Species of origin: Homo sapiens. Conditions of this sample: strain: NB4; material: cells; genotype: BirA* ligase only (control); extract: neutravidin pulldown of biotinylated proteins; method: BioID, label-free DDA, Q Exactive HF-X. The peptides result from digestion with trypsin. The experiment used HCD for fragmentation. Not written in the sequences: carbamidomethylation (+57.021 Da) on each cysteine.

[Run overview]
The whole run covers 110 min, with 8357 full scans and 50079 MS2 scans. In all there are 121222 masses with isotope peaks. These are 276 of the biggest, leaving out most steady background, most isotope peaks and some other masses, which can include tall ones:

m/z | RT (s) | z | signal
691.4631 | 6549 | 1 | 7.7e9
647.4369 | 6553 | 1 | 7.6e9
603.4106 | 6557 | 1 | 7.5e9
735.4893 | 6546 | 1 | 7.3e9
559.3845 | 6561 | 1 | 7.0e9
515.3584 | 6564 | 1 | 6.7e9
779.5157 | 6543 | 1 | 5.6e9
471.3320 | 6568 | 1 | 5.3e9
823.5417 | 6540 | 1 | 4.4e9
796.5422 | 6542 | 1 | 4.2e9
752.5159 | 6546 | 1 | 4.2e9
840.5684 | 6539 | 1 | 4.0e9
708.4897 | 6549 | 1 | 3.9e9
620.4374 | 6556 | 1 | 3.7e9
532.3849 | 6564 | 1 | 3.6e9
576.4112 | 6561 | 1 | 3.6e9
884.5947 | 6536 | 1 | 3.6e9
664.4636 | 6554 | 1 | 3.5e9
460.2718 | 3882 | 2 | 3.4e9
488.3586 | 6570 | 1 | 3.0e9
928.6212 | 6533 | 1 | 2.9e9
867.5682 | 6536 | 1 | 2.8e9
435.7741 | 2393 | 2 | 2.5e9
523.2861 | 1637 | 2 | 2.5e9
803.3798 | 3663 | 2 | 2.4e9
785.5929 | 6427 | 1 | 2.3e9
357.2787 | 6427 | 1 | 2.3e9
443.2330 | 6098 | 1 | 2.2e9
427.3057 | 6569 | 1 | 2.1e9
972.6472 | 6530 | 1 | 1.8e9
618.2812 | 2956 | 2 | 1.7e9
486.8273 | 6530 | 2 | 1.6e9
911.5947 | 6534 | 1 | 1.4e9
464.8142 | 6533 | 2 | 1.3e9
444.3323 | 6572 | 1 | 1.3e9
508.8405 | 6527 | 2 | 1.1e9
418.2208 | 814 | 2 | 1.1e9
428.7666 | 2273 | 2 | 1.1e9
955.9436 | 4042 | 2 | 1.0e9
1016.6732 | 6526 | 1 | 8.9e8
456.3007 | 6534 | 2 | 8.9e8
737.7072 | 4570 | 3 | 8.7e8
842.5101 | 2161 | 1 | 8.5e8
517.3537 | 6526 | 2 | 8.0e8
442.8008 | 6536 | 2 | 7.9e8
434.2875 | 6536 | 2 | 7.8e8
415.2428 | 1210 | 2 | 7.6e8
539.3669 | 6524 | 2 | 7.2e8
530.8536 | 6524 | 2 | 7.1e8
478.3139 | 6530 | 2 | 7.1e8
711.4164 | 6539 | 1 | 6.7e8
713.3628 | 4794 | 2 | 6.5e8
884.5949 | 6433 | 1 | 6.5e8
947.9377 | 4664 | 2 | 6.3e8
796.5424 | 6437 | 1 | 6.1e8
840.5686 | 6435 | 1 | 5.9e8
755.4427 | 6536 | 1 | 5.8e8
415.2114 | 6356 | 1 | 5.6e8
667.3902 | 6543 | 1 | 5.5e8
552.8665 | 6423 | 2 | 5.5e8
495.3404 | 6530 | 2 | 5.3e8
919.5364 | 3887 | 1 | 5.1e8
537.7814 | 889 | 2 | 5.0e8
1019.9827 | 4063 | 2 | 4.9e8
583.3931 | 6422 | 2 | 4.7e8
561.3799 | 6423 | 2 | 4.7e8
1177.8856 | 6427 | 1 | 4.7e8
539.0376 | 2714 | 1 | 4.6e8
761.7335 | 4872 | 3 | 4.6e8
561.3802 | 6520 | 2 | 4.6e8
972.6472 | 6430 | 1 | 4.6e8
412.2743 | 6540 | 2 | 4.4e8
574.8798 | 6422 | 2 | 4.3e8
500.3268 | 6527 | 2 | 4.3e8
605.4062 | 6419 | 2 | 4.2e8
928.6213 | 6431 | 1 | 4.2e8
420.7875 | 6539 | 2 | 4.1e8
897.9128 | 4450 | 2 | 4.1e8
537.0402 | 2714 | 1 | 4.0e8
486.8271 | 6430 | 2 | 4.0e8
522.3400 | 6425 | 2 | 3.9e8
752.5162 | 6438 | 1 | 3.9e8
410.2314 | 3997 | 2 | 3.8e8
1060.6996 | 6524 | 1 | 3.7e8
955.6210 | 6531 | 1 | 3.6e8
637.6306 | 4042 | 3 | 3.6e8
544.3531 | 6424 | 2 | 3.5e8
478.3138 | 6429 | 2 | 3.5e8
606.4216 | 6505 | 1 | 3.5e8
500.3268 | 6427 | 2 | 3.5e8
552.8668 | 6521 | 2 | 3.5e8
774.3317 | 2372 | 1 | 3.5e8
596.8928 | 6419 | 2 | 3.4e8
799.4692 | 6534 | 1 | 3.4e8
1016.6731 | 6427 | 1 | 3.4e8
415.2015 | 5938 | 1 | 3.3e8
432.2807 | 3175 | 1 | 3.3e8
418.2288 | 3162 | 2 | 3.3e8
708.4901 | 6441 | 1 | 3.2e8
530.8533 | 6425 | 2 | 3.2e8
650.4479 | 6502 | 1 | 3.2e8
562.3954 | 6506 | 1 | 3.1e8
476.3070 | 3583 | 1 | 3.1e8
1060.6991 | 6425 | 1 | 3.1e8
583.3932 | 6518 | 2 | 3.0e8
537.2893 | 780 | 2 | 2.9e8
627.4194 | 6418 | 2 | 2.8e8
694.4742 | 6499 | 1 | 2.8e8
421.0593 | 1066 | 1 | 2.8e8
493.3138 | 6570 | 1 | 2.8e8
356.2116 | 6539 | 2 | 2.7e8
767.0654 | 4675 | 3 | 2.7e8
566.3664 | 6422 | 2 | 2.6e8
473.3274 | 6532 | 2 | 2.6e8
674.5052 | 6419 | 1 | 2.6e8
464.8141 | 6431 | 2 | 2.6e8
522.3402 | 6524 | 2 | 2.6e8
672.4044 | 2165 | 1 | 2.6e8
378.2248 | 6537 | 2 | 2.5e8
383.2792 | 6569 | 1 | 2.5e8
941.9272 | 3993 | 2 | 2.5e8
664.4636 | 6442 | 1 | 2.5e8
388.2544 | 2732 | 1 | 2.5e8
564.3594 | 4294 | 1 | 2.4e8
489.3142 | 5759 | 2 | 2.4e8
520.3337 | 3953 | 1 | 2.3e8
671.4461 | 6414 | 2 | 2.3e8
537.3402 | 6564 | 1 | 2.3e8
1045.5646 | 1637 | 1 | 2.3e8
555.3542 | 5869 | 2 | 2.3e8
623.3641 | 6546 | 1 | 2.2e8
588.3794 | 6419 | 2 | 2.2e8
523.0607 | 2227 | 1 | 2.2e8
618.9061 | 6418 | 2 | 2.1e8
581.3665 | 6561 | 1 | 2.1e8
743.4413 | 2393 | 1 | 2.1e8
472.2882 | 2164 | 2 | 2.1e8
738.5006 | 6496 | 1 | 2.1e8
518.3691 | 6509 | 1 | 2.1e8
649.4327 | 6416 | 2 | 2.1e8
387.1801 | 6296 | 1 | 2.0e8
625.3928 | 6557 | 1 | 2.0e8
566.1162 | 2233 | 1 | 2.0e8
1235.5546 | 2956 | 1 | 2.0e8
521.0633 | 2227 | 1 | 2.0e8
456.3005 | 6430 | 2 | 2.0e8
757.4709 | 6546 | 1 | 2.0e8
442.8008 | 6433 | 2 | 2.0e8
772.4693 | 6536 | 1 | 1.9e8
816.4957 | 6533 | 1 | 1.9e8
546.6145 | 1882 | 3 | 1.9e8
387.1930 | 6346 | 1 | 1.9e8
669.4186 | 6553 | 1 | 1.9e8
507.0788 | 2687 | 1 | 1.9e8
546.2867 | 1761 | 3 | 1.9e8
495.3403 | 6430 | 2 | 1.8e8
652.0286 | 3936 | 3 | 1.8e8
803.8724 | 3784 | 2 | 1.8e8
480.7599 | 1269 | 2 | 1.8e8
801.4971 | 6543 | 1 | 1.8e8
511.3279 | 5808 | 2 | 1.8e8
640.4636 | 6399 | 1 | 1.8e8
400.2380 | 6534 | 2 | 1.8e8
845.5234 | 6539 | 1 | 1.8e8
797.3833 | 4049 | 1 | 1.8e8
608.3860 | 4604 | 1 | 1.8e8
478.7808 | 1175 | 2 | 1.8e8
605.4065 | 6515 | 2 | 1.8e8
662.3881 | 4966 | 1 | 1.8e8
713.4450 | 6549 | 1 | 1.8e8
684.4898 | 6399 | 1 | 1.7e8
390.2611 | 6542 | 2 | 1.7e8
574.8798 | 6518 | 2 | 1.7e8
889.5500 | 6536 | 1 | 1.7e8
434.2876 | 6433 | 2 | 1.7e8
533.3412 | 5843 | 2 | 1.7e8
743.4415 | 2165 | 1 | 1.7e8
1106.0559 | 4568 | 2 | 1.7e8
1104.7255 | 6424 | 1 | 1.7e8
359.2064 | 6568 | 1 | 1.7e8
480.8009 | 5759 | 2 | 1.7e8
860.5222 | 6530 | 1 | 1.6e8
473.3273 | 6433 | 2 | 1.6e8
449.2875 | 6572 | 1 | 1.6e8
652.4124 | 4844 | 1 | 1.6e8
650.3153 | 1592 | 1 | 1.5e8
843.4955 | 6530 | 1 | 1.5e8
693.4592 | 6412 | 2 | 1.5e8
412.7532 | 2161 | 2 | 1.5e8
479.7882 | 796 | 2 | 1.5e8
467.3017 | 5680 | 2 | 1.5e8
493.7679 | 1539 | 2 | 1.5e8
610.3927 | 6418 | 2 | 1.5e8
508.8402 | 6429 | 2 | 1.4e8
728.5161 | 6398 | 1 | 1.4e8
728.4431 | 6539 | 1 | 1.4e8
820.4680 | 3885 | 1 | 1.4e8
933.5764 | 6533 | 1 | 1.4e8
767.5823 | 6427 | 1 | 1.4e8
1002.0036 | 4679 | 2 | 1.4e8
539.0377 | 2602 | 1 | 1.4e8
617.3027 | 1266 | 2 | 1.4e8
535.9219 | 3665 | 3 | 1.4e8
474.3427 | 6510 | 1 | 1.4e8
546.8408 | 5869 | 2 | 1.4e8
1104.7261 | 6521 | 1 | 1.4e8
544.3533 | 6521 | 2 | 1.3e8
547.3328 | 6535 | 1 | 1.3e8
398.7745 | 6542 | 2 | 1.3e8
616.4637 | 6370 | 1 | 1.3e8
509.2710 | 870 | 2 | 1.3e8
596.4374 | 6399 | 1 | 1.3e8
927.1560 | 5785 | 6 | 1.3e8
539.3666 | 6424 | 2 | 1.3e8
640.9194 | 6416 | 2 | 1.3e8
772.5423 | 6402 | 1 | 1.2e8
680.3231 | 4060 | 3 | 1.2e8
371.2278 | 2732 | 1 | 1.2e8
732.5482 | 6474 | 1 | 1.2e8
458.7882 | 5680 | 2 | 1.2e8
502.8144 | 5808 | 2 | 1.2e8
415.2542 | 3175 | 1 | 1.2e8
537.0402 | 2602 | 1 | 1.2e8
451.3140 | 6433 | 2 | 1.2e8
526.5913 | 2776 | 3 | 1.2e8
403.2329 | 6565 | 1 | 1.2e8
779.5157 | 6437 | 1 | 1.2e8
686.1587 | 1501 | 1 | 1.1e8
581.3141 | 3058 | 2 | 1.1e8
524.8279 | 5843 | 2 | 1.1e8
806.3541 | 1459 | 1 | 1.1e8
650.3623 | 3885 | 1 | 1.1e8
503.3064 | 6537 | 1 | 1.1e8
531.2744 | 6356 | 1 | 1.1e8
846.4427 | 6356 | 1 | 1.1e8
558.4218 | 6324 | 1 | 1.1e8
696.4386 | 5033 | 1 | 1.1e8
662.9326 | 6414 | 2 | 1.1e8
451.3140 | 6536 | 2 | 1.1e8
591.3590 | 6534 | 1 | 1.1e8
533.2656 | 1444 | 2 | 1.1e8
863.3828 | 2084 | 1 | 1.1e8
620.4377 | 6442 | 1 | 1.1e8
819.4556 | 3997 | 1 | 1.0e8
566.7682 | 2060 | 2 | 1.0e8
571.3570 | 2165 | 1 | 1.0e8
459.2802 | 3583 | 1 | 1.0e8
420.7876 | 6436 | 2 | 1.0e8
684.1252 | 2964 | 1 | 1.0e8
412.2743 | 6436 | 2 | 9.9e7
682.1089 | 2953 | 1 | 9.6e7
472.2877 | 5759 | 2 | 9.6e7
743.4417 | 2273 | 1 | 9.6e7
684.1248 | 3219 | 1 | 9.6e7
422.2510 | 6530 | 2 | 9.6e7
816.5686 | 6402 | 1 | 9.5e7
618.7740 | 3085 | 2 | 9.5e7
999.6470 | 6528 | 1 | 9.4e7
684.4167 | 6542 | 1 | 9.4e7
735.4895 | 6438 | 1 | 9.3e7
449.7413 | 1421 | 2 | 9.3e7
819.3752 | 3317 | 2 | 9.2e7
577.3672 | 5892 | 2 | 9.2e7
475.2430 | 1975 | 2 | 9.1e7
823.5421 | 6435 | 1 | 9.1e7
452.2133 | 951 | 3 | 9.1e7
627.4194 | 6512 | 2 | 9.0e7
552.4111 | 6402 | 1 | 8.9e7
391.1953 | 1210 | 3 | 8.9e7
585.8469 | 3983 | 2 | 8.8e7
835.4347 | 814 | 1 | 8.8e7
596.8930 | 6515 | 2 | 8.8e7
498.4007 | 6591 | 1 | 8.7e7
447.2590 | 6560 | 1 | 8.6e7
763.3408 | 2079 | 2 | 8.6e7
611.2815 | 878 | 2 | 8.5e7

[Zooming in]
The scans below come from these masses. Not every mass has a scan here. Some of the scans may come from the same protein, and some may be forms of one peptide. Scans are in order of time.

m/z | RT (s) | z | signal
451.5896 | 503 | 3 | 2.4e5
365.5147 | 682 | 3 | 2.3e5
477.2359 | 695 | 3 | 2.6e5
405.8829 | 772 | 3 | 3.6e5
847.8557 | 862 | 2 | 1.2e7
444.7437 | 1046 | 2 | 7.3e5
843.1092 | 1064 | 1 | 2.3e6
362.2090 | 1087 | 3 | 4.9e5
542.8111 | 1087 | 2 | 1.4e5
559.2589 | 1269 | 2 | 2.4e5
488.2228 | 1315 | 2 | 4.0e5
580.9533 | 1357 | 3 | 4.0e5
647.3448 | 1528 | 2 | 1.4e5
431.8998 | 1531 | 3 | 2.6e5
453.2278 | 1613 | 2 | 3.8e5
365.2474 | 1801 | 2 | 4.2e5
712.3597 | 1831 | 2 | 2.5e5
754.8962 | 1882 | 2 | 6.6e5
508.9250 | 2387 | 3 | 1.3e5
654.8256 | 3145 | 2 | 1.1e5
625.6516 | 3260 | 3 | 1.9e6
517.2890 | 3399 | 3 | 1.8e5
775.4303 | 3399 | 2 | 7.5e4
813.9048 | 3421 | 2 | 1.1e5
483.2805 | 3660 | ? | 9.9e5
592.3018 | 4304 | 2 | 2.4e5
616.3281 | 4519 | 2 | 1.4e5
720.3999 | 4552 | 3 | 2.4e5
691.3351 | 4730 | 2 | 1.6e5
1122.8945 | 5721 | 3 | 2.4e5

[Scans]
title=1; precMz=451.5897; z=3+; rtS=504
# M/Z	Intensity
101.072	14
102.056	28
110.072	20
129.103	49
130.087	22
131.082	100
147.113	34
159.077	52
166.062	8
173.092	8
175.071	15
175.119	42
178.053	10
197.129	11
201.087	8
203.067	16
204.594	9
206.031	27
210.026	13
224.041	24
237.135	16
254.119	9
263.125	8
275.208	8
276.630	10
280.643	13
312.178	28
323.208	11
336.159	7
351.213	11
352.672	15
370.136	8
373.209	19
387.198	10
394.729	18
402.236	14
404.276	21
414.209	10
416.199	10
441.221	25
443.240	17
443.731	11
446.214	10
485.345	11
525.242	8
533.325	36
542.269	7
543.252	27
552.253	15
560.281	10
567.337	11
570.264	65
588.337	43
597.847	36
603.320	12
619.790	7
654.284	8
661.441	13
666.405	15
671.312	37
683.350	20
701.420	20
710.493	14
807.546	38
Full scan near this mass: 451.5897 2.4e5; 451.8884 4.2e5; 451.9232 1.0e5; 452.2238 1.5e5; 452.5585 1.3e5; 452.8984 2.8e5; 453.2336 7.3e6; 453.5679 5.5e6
Candidate: SAEGSNPPKPLKK 99%
Protein: Retinoblastoma-associated protein (RB1, P06400)
Assignments:
ion	m/z
a2	131.082
b2	159.077
y1-H2O	129.103
y7	807.546
y10++	533.325
y11++	597.847
y1	147.113
imm E	102.056
y1-NH3	130.087
y7++	404.276
y6	710.493
int. PPKPLK	661.441
int. PPK	323.208
y4	485.345
y2	275.208

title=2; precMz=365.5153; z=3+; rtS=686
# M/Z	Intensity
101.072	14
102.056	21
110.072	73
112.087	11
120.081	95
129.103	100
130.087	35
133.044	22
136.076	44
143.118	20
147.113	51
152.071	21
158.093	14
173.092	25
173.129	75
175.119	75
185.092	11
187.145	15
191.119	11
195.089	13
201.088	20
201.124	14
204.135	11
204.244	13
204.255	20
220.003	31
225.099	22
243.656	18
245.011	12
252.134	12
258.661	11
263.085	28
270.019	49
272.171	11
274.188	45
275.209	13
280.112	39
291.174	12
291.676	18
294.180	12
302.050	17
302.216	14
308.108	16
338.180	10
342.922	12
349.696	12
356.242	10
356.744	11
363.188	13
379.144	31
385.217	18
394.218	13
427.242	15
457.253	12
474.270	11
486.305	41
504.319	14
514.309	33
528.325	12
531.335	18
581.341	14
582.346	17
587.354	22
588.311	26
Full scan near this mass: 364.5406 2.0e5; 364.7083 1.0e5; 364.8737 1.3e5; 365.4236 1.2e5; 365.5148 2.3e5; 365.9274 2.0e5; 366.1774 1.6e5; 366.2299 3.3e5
Candidate: CFAETPNKK 99%
Protein: 116 kDa U5 small nuclear ribonucleoprotein component (EFTUD2, Q15029)
Assignments:
ion	m/z
y1-H2O	129.103
imm F	120.081
y1	147.113
y4	486.305
a2	280.112
y1-NH3	130.087
b3	379.144
y5	587.354
a1	133.044
imm E	102.056
y7-H2O++	385.217
y4++	243.656
b2	308.108
y7++	394.218
y2	275.209
y5++	294.180
y6-H2O++	349.696

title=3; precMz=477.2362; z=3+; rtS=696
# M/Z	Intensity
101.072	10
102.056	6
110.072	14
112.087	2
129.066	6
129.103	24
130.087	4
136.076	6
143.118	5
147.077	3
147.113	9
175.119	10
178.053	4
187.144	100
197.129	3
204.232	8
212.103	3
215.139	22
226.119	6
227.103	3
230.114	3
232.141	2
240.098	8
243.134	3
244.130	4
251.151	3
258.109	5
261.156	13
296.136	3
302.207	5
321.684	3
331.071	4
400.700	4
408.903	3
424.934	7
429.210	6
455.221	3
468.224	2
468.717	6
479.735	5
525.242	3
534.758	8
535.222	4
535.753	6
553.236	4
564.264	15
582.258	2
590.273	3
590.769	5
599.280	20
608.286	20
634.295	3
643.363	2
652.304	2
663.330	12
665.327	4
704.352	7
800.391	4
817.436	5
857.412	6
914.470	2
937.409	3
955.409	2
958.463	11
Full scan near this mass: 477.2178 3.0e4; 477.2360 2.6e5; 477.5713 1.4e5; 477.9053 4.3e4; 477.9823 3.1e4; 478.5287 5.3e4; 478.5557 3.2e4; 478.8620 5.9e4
Candidate: TLEQTGHVSSENK 99%
Protein: Ras GTPase-activating-like protein IQGAP2 (IQGAP2, Q13576)
Assignments:
ion	m/z
a2	187.144
y1-H2O	129.103
b2	215.139
y11-H2O++	599.280
y11++	608.286
y5	564.264
imm H	110.072
y2	261.156
y6	663.330
y9	958.463
imm Q	101.072
y1	147.113
y10-H2O++	534.758
int. EQ-H2O	240.098
y8	857.412
imm E	102.056
y8++	429.210
int. EQ	258.109
y9++	479.735
y7	800.391
y1-NH3	130.087
y2-NH3	244.130
y7++	400.700
y4-H2O++	230.114
b2-H2O	197.129
int. LE	243.134
int. TGH	296.136

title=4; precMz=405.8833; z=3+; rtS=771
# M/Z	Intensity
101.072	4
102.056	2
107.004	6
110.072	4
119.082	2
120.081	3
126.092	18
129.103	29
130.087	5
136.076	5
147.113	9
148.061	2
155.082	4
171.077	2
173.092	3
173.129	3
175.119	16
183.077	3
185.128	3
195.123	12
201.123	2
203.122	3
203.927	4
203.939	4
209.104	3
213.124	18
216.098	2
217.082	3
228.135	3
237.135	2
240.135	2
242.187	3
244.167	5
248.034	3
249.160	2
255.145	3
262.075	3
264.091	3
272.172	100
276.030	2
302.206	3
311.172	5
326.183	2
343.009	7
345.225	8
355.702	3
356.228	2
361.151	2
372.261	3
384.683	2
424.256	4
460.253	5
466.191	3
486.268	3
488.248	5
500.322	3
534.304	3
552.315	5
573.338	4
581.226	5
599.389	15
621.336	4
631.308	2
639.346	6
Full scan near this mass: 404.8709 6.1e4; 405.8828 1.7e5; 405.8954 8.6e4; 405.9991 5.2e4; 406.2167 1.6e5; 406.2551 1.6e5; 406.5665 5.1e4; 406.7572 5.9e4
Candidate: EALKQSATDPR 90%
Protein: DNA replication licensing factor MCM4 (MCM4, P33991)
Assignments:
ion	m/z
y2	272.172
b4-NH3++	213.124
y1	175.119
b6-H2O	639.346
y4	488.248
b5-H2O	552.315
imm Q	101.072
b4-H2O	424.256
y2-NH3	255.145
int. TD	217.082
int. LK	242.187
a2	173.092
b2-H2O	183.077
int. AL	185.128
b7-H2O++	355.702
int. QS	216.098
a1	102.056

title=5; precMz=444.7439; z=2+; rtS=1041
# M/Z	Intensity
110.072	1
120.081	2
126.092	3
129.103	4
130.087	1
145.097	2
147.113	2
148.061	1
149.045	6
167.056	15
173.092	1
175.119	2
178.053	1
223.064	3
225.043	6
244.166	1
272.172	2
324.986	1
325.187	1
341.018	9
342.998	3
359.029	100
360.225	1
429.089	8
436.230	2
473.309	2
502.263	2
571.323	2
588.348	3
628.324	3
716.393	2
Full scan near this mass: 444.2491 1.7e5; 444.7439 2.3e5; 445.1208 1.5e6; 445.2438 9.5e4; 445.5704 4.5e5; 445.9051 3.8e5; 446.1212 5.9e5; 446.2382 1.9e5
Candidate: TATITEPR 90%
Protein: 116 kDa U5 small nuclear ribonucleoprotein component (EFTUD2, Q15029)
Assignments:
ion	m/z
y4	502.263
y2	272.172
y1	175.119
parent-NH3++	436.230
y6	716.393
a2	145.097
b2	173.092

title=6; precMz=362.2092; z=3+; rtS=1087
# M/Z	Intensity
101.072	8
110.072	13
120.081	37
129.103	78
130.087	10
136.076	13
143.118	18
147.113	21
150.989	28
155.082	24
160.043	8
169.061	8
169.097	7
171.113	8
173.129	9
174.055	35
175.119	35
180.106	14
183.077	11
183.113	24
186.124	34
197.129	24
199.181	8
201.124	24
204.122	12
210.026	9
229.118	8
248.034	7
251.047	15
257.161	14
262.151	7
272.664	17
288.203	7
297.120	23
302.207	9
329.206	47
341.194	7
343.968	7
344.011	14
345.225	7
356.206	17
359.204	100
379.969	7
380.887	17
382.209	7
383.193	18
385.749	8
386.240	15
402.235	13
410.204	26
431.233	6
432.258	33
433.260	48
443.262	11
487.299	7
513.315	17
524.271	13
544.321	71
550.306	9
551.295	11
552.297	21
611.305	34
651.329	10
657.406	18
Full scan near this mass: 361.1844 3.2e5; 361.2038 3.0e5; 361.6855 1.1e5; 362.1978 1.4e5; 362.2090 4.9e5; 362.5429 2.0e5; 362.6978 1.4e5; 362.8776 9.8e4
Candidate: QADIIGKPSR 99%
Protein: Glycerol-3-phosphate phosphatase (PGP, A6NDG6)
Assignments:
ion	m/z
y3	359.204
y5	544.321
y6++	329.206
y1	175.119
b4-H2O	410.204
b3-H2O	297.120
y6	657.406
y5++	272.664
parent-H2O+++	356.206
y3++	180.106
b5-NH3	524.271
b2-NH3	183.077
y8++	443.262
a1	101.072
y7++	385.749
y2	262.151
y4	487.299
y3-H2O	341.194

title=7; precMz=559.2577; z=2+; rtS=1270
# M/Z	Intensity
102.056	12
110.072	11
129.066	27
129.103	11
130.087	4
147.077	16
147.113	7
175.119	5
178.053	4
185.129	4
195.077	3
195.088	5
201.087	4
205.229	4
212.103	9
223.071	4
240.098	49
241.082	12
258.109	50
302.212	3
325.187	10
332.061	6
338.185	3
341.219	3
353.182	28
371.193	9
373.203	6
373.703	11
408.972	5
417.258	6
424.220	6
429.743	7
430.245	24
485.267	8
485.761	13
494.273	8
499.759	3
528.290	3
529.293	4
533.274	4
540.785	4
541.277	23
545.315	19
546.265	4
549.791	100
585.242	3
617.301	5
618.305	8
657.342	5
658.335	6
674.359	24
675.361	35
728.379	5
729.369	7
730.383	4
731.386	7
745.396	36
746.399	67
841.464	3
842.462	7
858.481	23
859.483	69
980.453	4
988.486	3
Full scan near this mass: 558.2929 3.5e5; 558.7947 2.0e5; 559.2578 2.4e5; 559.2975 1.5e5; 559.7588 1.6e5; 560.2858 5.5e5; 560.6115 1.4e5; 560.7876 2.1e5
Candidate: HGQDFPGTMK 90%
Protein: Proto-oncogene vav (VAV1, P15498)
Assignments:
ion	m/z
y1-H2O	129.103
imm H	110.072
y1	147.113
b2	195.088
y1-NH3	130.087
y5	533.274
y9	980.453
b5	585.242

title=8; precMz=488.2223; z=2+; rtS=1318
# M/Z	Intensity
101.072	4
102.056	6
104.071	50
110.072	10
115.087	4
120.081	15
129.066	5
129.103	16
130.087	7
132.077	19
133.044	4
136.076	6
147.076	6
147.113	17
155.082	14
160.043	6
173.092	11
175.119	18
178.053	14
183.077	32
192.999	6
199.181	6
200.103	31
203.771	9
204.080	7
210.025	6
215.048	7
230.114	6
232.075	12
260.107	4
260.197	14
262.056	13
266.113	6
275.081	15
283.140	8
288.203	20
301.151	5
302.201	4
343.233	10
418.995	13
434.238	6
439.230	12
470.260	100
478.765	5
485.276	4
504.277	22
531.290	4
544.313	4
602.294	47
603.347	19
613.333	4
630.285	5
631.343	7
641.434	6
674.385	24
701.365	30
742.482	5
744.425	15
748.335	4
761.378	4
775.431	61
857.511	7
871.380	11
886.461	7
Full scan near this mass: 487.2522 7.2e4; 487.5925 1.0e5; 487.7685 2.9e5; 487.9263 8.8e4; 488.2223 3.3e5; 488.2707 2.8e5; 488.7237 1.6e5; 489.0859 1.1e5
Candidate: NCVYTYR 90%
Protein: Phosphatidylinositol 3,4,5-trisphosphate 5-phosphatase 1 (INPP5D, Q92835)
Assignments:
ion	m/z
y4	602.294
y5	701.365
y1	175.119
b2	275.081
y3	439.230
imm Y	136.076
imm C(cam)	133.044
Further peaks fit a co-eluting peptide: AQTAVSELR/2 at m/z 487.77, with b2 200.103, y2 288.203, b3 301.151, y4 504.277, y5 603.347, y6 674.385, y7 775.431

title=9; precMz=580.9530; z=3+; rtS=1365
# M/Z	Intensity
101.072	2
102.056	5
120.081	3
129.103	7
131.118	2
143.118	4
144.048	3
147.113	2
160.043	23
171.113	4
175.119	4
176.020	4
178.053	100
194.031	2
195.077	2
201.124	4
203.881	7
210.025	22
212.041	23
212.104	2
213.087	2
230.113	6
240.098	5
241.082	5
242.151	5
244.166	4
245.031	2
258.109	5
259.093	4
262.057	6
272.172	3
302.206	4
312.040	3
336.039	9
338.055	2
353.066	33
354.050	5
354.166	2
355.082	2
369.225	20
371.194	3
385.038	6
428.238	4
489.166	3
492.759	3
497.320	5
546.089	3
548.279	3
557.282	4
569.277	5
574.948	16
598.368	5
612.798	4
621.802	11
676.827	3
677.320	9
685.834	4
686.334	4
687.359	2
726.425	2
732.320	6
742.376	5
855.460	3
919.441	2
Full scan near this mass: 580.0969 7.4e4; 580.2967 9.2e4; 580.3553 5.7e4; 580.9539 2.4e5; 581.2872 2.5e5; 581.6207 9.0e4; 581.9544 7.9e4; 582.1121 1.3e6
Candidate: QELQEEEEQTKPPR 99%
Protein: DNA ligase 1 (LIG1, P18858)
Assignments:
ion	m/z
y3	369.225
parent-H2O+++	574.948
y10++	621.802
y11-NH3++	677.320
a2	230.113
b2	258.109
b2-NH3	241.082
b2-H2O	240.098
y12++	742.376
imm E	102.056
y4	497.320
y5	598.368
y9++	557.282
y11++ iso1	686.334
y1	175.119
y7++	428.238
y10-H2O++	612.798
y11++	685.834
y11-H2O++	676.827
b3	371.194
y8++	492.759
y2	272.172
y9-H2O++	548.279
b3-NH3	354.166
a1	101.072
y6	726.425

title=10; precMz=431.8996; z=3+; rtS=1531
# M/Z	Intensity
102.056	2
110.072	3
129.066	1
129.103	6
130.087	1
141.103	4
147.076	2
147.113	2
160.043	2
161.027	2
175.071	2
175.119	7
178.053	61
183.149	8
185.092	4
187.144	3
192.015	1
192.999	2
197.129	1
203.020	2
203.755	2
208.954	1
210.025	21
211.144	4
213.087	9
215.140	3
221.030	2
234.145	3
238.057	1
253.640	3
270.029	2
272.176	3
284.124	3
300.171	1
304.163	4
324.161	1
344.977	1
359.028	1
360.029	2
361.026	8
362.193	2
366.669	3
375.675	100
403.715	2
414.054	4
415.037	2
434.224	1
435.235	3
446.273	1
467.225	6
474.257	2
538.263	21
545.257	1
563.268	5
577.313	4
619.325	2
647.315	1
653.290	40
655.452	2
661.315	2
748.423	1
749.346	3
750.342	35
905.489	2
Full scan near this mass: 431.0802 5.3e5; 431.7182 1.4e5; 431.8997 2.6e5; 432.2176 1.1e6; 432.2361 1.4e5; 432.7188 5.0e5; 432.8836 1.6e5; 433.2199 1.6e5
Candidate: SSTINTIMGNKK 90%
Protein: Large subunit GTPase 1 homolog (LSG1, Q9H089)
Assignments:
ion	m/z
y1-H2O	129.103
y5	577.313
y1	147.113
a2	147.076
y8	905.489
b2	175.071
y1-NH3	130.087
y4	446.273

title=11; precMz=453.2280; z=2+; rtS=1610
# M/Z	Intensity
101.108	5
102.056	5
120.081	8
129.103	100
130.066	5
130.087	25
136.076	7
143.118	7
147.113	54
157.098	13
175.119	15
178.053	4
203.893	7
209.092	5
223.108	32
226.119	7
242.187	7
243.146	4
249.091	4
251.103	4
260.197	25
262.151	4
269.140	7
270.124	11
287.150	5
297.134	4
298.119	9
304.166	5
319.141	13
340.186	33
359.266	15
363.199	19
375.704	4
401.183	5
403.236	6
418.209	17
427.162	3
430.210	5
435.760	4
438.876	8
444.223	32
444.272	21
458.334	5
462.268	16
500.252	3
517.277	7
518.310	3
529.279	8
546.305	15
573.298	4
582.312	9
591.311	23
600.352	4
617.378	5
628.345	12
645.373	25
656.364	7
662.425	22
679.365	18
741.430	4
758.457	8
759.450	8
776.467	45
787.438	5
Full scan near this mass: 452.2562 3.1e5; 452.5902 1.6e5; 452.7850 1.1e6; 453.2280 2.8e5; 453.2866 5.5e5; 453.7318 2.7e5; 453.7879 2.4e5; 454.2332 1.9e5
Candidate: QWEVTSR 99%
Protein: Phosphatidylinositol 3,4,5-trisphosphate 5-phosphatase 1 (INPP5D, Q92835)
Assignments:
ion	m/z
parent-H2O++	444.223
y5	591.311
y3	363.199
y4	462.268
y1	175.119
b2-NH3	298.119
imm E	102.056
a2	287.150
y2	262.151
y5-H2O	573.298
b2-H2O	297.134
b3-NH3	427.162

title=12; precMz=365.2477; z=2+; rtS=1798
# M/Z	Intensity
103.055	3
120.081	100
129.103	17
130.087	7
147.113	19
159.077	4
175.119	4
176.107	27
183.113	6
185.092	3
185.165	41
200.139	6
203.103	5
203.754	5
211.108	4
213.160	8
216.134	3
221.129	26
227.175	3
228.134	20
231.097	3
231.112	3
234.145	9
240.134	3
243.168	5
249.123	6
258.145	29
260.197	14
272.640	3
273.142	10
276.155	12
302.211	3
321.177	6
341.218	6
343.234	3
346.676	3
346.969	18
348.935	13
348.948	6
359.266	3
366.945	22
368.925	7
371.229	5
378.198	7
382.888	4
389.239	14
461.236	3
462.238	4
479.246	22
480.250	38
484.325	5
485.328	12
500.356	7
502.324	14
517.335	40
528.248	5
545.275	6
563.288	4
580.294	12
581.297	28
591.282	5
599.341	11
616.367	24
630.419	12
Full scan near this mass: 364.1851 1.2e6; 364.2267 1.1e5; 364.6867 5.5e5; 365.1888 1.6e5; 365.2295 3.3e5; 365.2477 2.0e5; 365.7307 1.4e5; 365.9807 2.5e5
Candidate: VISAVIK 95%
Protein: ETS-related transcription factor Elf-2 (ELF2, Q15723) (or a close relative)
Assignments:
ion	m/z
a2	185.165
y5	517.335
y1	147.113
y1-H2O	129.103
y2	260.197
y6	630.419
b2	213.160
y1-NH3	130.087
y2-NH3	243.168
b4	371.229
y3	359.266
a4	343.234

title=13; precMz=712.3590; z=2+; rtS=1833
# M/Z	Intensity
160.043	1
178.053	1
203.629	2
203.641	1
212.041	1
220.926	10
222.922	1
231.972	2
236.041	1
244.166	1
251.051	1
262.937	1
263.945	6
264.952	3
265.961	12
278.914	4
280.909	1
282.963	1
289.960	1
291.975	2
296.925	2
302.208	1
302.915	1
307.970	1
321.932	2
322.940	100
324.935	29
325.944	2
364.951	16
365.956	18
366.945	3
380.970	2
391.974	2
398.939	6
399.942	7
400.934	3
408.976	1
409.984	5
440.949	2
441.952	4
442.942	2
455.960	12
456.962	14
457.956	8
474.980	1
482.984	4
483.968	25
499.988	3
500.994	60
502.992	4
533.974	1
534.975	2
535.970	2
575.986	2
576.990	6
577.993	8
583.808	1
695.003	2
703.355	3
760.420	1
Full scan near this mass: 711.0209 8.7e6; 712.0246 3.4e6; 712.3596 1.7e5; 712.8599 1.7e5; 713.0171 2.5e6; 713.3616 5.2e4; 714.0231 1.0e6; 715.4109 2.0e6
Candidate: unknown

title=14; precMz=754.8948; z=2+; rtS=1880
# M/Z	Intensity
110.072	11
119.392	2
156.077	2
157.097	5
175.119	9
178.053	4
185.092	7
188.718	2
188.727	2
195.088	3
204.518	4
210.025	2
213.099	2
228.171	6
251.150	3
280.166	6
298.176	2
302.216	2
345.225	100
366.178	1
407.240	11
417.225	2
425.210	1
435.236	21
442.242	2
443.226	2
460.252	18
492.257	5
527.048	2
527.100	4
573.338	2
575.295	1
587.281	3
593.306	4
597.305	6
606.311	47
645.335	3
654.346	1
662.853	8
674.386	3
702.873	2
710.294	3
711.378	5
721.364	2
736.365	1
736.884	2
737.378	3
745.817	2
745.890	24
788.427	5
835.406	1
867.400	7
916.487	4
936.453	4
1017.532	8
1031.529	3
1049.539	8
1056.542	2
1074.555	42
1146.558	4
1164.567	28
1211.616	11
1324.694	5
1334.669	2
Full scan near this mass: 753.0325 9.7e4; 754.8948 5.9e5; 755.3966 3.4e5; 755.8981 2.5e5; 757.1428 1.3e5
Candidate: RRM(ox)QTAGVTGYPR 90%
Protein: Mitochondrial coenzyme A transporter SLC25A42 (SLC25A42, Q86VD7)
Assignments:
ion	m/z
b10	1074.555
parent-H2O++	745.890
y3	435.236
b3	460.252
y1	175.119
b9	1017.532
y10	1049.539
y4	492.257
b8	916.487
y5	593.306
y10-H2O	1031.529
y3-H2O	417.225
b10-H2O	1056.542
b12	1334.669
b3-H2O	442.242
b3-NH3	443.226
y5-H2O	575.295

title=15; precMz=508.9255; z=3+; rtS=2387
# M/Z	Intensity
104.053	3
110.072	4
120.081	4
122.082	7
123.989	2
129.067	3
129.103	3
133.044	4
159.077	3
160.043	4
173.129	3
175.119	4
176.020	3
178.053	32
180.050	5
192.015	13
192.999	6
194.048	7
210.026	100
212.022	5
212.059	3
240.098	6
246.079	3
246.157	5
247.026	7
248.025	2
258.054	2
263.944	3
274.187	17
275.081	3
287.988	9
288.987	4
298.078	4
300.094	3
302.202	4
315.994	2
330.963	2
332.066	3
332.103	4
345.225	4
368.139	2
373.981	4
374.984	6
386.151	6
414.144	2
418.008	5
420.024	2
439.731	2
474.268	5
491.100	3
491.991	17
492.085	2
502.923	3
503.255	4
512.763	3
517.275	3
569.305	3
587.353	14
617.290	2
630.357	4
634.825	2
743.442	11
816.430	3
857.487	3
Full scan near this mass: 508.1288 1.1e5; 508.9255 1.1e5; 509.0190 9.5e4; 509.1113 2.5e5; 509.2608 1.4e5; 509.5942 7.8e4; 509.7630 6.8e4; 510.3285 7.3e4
Candidate: QQMLEQHLQDVR 90%
Protein: Signal transducer and activator of transcription 3 (STAT3, P40763)
Assignments:
ion	m/z
y2	274.187
b2-NH3	240.098
imm H	110.072
y5	630.357
parent-H2O+++ iso1	503.255
y1	175.119
y9++	569.305
y4	517.275
imm M	104.053
parent-H2O+++	502.923
y8++	512.763
b10-H2O++	617.290
y10++	634.825
y7-NH3++	439.731

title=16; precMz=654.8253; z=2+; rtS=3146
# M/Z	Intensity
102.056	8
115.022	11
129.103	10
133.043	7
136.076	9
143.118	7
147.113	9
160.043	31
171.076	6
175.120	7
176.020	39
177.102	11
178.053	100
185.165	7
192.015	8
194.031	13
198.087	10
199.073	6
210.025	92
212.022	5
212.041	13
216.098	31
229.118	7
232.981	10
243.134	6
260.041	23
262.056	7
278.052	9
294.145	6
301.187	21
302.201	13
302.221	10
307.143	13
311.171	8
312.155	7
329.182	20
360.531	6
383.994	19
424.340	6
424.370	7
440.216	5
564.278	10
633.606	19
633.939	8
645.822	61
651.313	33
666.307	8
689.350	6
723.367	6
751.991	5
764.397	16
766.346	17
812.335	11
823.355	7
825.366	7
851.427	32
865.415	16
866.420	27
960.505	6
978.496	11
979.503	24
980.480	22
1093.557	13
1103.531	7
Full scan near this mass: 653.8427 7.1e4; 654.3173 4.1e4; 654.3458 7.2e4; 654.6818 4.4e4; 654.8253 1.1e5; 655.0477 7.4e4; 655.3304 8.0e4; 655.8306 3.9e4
Candidate: QSLESLSSGLCK 99%
Protein: Lysine-specific demethylase 3B (KDM3B, Q7LBC6)
Assignments:
ion	m/z
parent-H2O++	645.822
y6	651.313
y8	851.427
b2	216.098
y9	980.480
a3	301.187
b3	329.182
y7	764.397
y10	1093.557
y2	307.143
y5	564.278
b2-H2O	198.087
y1-H2O	129.103
y1	147.113
imm E	102.056
b3-H2O	311.171
b3-NH3	312.155
imm C(cam)	133.043
b2-NH3	199.073
b4-H2O	440.216

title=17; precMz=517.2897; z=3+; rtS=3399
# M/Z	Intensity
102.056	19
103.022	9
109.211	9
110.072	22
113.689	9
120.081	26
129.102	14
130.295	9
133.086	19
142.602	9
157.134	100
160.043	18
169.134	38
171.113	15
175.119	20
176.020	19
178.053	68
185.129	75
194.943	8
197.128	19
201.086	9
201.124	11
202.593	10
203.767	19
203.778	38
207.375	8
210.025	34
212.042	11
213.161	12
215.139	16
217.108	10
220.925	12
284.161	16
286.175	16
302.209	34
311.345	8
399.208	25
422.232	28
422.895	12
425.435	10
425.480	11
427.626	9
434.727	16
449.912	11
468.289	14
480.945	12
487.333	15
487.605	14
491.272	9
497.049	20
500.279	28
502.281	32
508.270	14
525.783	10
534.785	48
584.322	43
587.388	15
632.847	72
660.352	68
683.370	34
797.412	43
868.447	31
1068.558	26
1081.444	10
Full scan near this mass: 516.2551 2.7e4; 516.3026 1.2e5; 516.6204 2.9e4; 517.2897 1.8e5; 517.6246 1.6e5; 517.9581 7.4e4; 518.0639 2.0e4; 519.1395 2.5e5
Candidate: ALTPVSIAHGTPVMR 99%
Protein: ETS-related transcription factor Elf-2 (ELF2, Q15723)
Assignments:
ion	m/z
a2	157.134
b2	185.129
y12++	632.847
y6	660.352
y10++	534.785
y7	797.412
y11++	584.322
int. PV-CO	169.134
y13++	683.370
y4	502.281
y8	868.447
y12+++	422.232
y10	1068.558
y7++	399.208
imm H	110.072
y1	175.119
int. PV	197.128
int. PVS	284.161
b3	286.175
y8++	434.727
int. LT	215.139
int. SI	201.124
y10-H2O++	525.783
y9++	491.272

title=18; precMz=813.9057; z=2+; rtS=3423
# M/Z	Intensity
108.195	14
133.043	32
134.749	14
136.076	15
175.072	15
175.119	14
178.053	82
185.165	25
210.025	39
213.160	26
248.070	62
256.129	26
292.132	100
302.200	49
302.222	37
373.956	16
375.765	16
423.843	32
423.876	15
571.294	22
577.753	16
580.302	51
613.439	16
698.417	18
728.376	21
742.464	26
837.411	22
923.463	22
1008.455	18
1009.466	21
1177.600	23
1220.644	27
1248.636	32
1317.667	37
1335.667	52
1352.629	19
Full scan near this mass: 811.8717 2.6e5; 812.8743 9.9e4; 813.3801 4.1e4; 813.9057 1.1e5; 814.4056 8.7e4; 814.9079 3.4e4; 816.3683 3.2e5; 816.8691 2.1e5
Candidate: no confident match

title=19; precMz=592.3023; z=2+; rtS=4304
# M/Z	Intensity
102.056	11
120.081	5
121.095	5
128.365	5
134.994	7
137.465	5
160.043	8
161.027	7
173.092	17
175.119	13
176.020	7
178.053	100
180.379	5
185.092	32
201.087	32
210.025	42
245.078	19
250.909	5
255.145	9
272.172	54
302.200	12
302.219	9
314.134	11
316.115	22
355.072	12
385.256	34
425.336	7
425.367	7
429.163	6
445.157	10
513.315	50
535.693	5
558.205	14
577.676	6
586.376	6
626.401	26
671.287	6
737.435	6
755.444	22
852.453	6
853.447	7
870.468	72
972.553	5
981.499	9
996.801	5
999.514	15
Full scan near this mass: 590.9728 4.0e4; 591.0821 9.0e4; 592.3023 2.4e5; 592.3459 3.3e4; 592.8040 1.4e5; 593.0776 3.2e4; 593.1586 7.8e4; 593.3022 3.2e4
Candidate: (ac)-AAEDELQLPR 99%
Protein: Immunoglobulin-binding protein 1 (IGBP1, P78318)
Assignments:
ion	m/z
y7	870.468
y2	272.172
y4	513.315
y3	385.256
int. AE	201.087
b2	185.092
y5	626.401
int. AED	316.115
y6	755.444
int. ED	245.078
int. AE-CO	173.092
y8	999.514
b5	558.205
y1	175.119
b3	314.134
imm E	102.056
int. AEDE	445.157
y8-H2O	981.499
y2-NH3	255.145
y7-NH3	853.447
b4	429.163
y6-H2O	737.435
y7-H2O	852.453
b6	671.287

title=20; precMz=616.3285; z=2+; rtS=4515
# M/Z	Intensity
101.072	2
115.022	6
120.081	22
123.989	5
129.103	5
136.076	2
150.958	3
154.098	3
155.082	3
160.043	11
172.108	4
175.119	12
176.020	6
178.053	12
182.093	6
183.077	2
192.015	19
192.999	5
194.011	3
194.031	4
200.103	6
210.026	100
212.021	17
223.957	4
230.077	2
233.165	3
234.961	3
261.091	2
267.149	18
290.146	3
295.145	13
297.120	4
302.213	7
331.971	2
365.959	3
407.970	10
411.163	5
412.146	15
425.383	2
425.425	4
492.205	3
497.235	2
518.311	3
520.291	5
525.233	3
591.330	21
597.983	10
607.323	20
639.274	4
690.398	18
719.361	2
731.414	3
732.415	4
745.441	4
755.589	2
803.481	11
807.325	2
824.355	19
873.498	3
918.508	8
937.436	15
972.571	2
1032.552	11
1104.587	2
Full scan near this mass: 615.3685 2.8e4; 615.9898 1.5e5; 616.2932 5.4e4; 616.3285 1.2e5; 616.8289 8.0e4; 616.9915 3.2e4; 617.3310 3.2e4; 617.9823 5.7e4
Candidate: QANDLVATLMR 99%
Protein: Unconventional myosin-If (MYO1F, O00160)
Assignments:
ion	m/z
y5	591.330
parent-H2O++	607.323
y6	690.398
b4-NH3	412.146
y1	175.119
y7	803.481
y9	1032.552
y8	918.508
b2-H2O	182.093
b2	200.103
y4	520.291
b4-H2O	411.163
a2	172.108
b3-NH3	297.120
b5-NH3	525.233
a1	101.072
b2-NH3	183.077

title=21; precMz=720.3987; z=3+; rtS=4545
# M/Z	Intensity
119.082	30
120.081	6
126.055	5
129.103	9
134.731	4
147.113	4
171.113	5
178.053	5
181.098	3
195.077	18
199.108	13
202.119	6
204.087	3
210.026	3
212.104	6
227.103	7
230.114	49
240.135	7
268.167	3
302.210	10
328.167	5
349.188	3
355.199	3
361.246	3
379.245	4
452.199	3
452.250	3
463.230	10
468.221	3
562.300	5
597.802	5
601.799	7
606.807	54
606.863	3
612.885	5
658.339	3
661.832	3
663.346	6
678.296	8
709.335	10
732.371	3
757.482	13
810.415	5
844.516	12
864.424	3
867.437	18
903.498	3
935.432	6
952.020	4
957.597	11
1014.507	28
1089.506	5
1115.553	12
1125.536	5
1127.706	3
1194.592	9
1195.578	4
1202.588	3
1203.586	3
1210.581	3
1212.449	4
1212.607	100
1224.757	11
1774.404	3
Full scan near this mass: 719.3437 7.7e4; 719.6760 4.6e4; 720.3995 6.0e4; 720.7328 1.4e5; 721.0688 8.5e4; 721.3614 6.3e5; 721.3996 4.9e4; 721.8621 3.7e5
Candidate: KEPPPCPEPGILSPSIVLTK 99%
Protein: Phosphatidylinositol 3,4,5-trisphosphate 5-phosphatase 1 (INPP5D, Q92835)
Assignments:
ion	m/z
y7	757.482
y8	844.516
y12	1224.757
y9	957.597
b6	709.335
y1-H2O	129.103
b2-H2O	240.135
b11++	601.799
b8	935.432
y12++	612.885
b10	1089.506
y7++	379.245
y1	147.113
b3	355.199
b8++	468.221
b11 iso1	1203.586
b12++	658.339
b11	1202.588
y11	1127.706
y3	361.246
b4	452.250

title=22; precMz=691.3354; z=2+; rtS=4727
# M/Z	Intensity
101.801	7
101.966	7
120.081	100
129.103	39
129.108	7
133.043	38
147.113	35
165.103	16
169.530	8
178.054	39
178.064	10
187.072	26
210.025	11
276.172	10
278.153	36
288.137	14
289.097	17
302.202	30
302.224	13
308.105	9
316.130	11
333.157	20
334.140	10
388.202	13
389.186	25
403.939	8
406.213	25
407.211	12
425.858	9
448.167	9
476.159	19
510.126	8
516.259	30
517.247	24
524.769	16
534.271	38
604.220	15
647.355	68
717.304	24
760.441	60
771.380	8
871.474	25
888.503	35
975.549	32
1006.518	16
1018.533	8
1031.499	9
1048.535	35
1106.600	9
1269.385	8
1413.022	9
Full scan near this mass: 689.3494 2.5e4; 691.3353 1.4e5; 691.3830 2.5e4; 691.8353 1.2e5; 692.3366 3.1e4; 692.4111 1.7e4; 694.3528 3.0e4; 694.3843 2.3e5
Candidate: EGFCQLLQQMK 99%
Protein: Phosphatidylinositol 3,4,5-trisphosphate 5-phosphatase 1 (INPP5D, Q92835)
Assignments:
ion	m/z
imm F	120.081
y5	647.355
y6	760.441
y1-H2O	129.103
y4	534.271
imm C(cam)	133.043
y2	278.153
y8	1048.535
y7	888.503
y1	147.113
y8-NH3++	516.259
b2	187.072
y3-NH3	389.186
y3	406.213
y7-NH3	871.474
b6-H2O	717.304
y4-NH3	517.247
b4-H2O	476.159
int. CQ	289.097
y8++	524.769
b5-H2O	604.220
y3-H2O	388.202
b3-H2O	316.130
b3	334.140
y8-NH3	1031.499
int. FC	308.105

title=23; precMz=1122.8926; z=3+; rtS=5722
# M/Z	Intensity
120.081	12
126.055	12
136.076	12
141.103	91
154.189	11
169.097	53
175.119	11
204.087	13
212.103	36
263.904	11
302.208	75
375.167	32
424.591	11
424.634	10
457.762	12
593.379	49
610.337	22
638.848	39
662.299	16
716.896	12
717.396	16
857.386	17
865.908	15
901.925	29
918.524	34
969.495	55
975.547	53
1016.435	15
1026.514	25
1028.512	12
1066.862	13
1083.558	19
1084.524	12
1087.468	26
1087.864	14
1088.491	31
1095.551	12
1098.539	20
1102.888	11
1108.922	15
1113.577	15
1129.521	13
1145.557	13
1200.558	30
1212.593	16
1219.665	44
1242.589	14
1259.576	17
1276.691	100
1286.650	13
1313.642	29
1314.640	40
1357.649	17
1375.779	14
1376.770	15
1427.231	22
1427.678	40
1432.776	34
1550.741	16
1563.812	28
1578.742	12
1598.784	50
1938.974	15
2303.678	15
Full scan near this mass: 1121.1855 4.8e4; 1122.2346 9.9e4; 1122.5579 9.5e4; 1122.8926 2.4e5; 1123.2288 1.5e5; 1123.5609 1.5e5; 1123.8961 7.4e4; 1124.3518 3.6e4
Candidate: APPCSGSSITEIINPNYMGVGPFGPPMPLHVK picked at isotope +2 90%
Protein: Phosphatidylinositol 3,4,5-trisphosphate 5-phosphatase 1 (INPP5D, Q92835)
Assignments:
ion	m/z
y12	1276.691
a2	141.103
y18++	969.495
b2	169.097
y9	975.547
y30++	1598.784
y5	593.379
y11	1219.665
b14	1427.678
b13 iso1	1314.640
y12++	638.848
int. NP	212.103
y14	1432.776
y8	918.524
int. PNY	375.167
b12	1200.558
b13	1313.642
y15	1563.812
b11	1087.468
y19++	1026.514
y11++	610.337
y31+++	1098.539
b9	857.386
int. PNYMGV	662.299
y14++ iso1	717.396
y14++	716.896
imm F	120.081
imm Y	136.076

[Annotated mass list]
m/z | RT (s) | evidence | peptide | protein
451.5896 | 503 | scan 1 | SAEGSNPPKPLKK | RB1
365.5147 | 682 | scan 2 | CFAETPNKK | EFTUD2
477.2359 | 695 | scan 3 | TLEQTGHVSSENK | IQGAP2
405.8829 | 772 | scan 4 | EALKQSATDPR | MCM4
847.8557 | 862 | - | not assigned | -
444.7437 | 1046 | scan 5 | TATITEPR | EFTUD2
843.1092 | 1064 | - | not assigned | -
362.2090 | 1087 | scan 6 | QADIIGKPSR | PGP
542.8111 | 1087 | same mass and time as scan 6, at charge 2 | QADIIGKPSR | PGP
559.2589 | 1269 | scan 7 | HGQDFPGTMK | VAV1
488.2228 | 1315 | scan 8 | NCVYTYR | INPP5D
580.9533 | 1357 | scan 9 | QELQEEEEQTKPPR | LIG1
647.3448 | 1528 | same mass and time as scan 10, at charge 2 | SSTINTIMGNKK | LSG1
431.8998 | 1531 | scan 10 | SSTINTIMGNKK | LSG1
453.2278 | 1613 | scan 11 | QWEVTSR | INPP5D
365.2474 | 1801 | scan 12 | VISAVIK | ELF2 (or a close relative)
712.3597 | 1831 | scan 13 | not assigned | -
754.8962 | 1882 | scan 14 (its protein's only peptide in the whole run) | RRM(ox)QTAGVTGYPR | SLC25A42 (rests on one peptide)
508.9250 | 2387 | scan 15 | QQMLEQHLQDVR | STAT3
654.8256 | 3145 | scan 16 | QSLESLSSGLCK | KDM3B
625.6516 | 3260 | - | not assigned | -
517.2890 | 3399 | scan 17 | ALTPVSIAHGTPVMR | ELF2
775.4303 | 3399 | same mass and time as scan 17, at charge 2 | ALTPVSIAHGTPVMR | ELF2
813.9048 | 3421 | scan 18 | not assigned | -
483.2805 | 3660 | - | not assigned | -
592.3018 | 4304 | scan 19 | (ac)-AAEDELQLPR | IGBP1
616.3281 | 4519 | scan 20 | QANDLVATLMR | MYO1F
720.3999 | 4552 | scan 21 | KEPPPCPEPGILSPSIVLTK | INPP5D
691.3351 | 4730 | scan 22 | EGFCQLLQQMK | INPP5D
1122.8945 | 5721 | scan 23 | APPCSGSSITEIINPNYMGVGPFGPPMPLHVK picked at isotope +2 | INPP5D

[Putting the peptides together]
- Scans 2 and 5: 2 peptides of 116 kDa U5 small nuclear ribonucleoprotein component (EFTUD2, Q15029). These scans cover residues 562-569 and 674-682 of its 972 residues.
- Scans 8, 11, 21, 22 and 23: 5 peptides of Phosphatidylinositol 3,4,5-trisphosphate 5-phosphatase 1 (INPP5D, Q92835). These scans cover residues 48-54, 382-392, 892-930 and 1045-1064 of its 1189 residues.
- Scans 12 and 17: 2 peptides of ETS-related transcription factor Elf-2 (ELF2, Q15723). These scans cover residues 495-509 and 525-531 of its 593 residues. 1 of the peptides could also come from a close relative.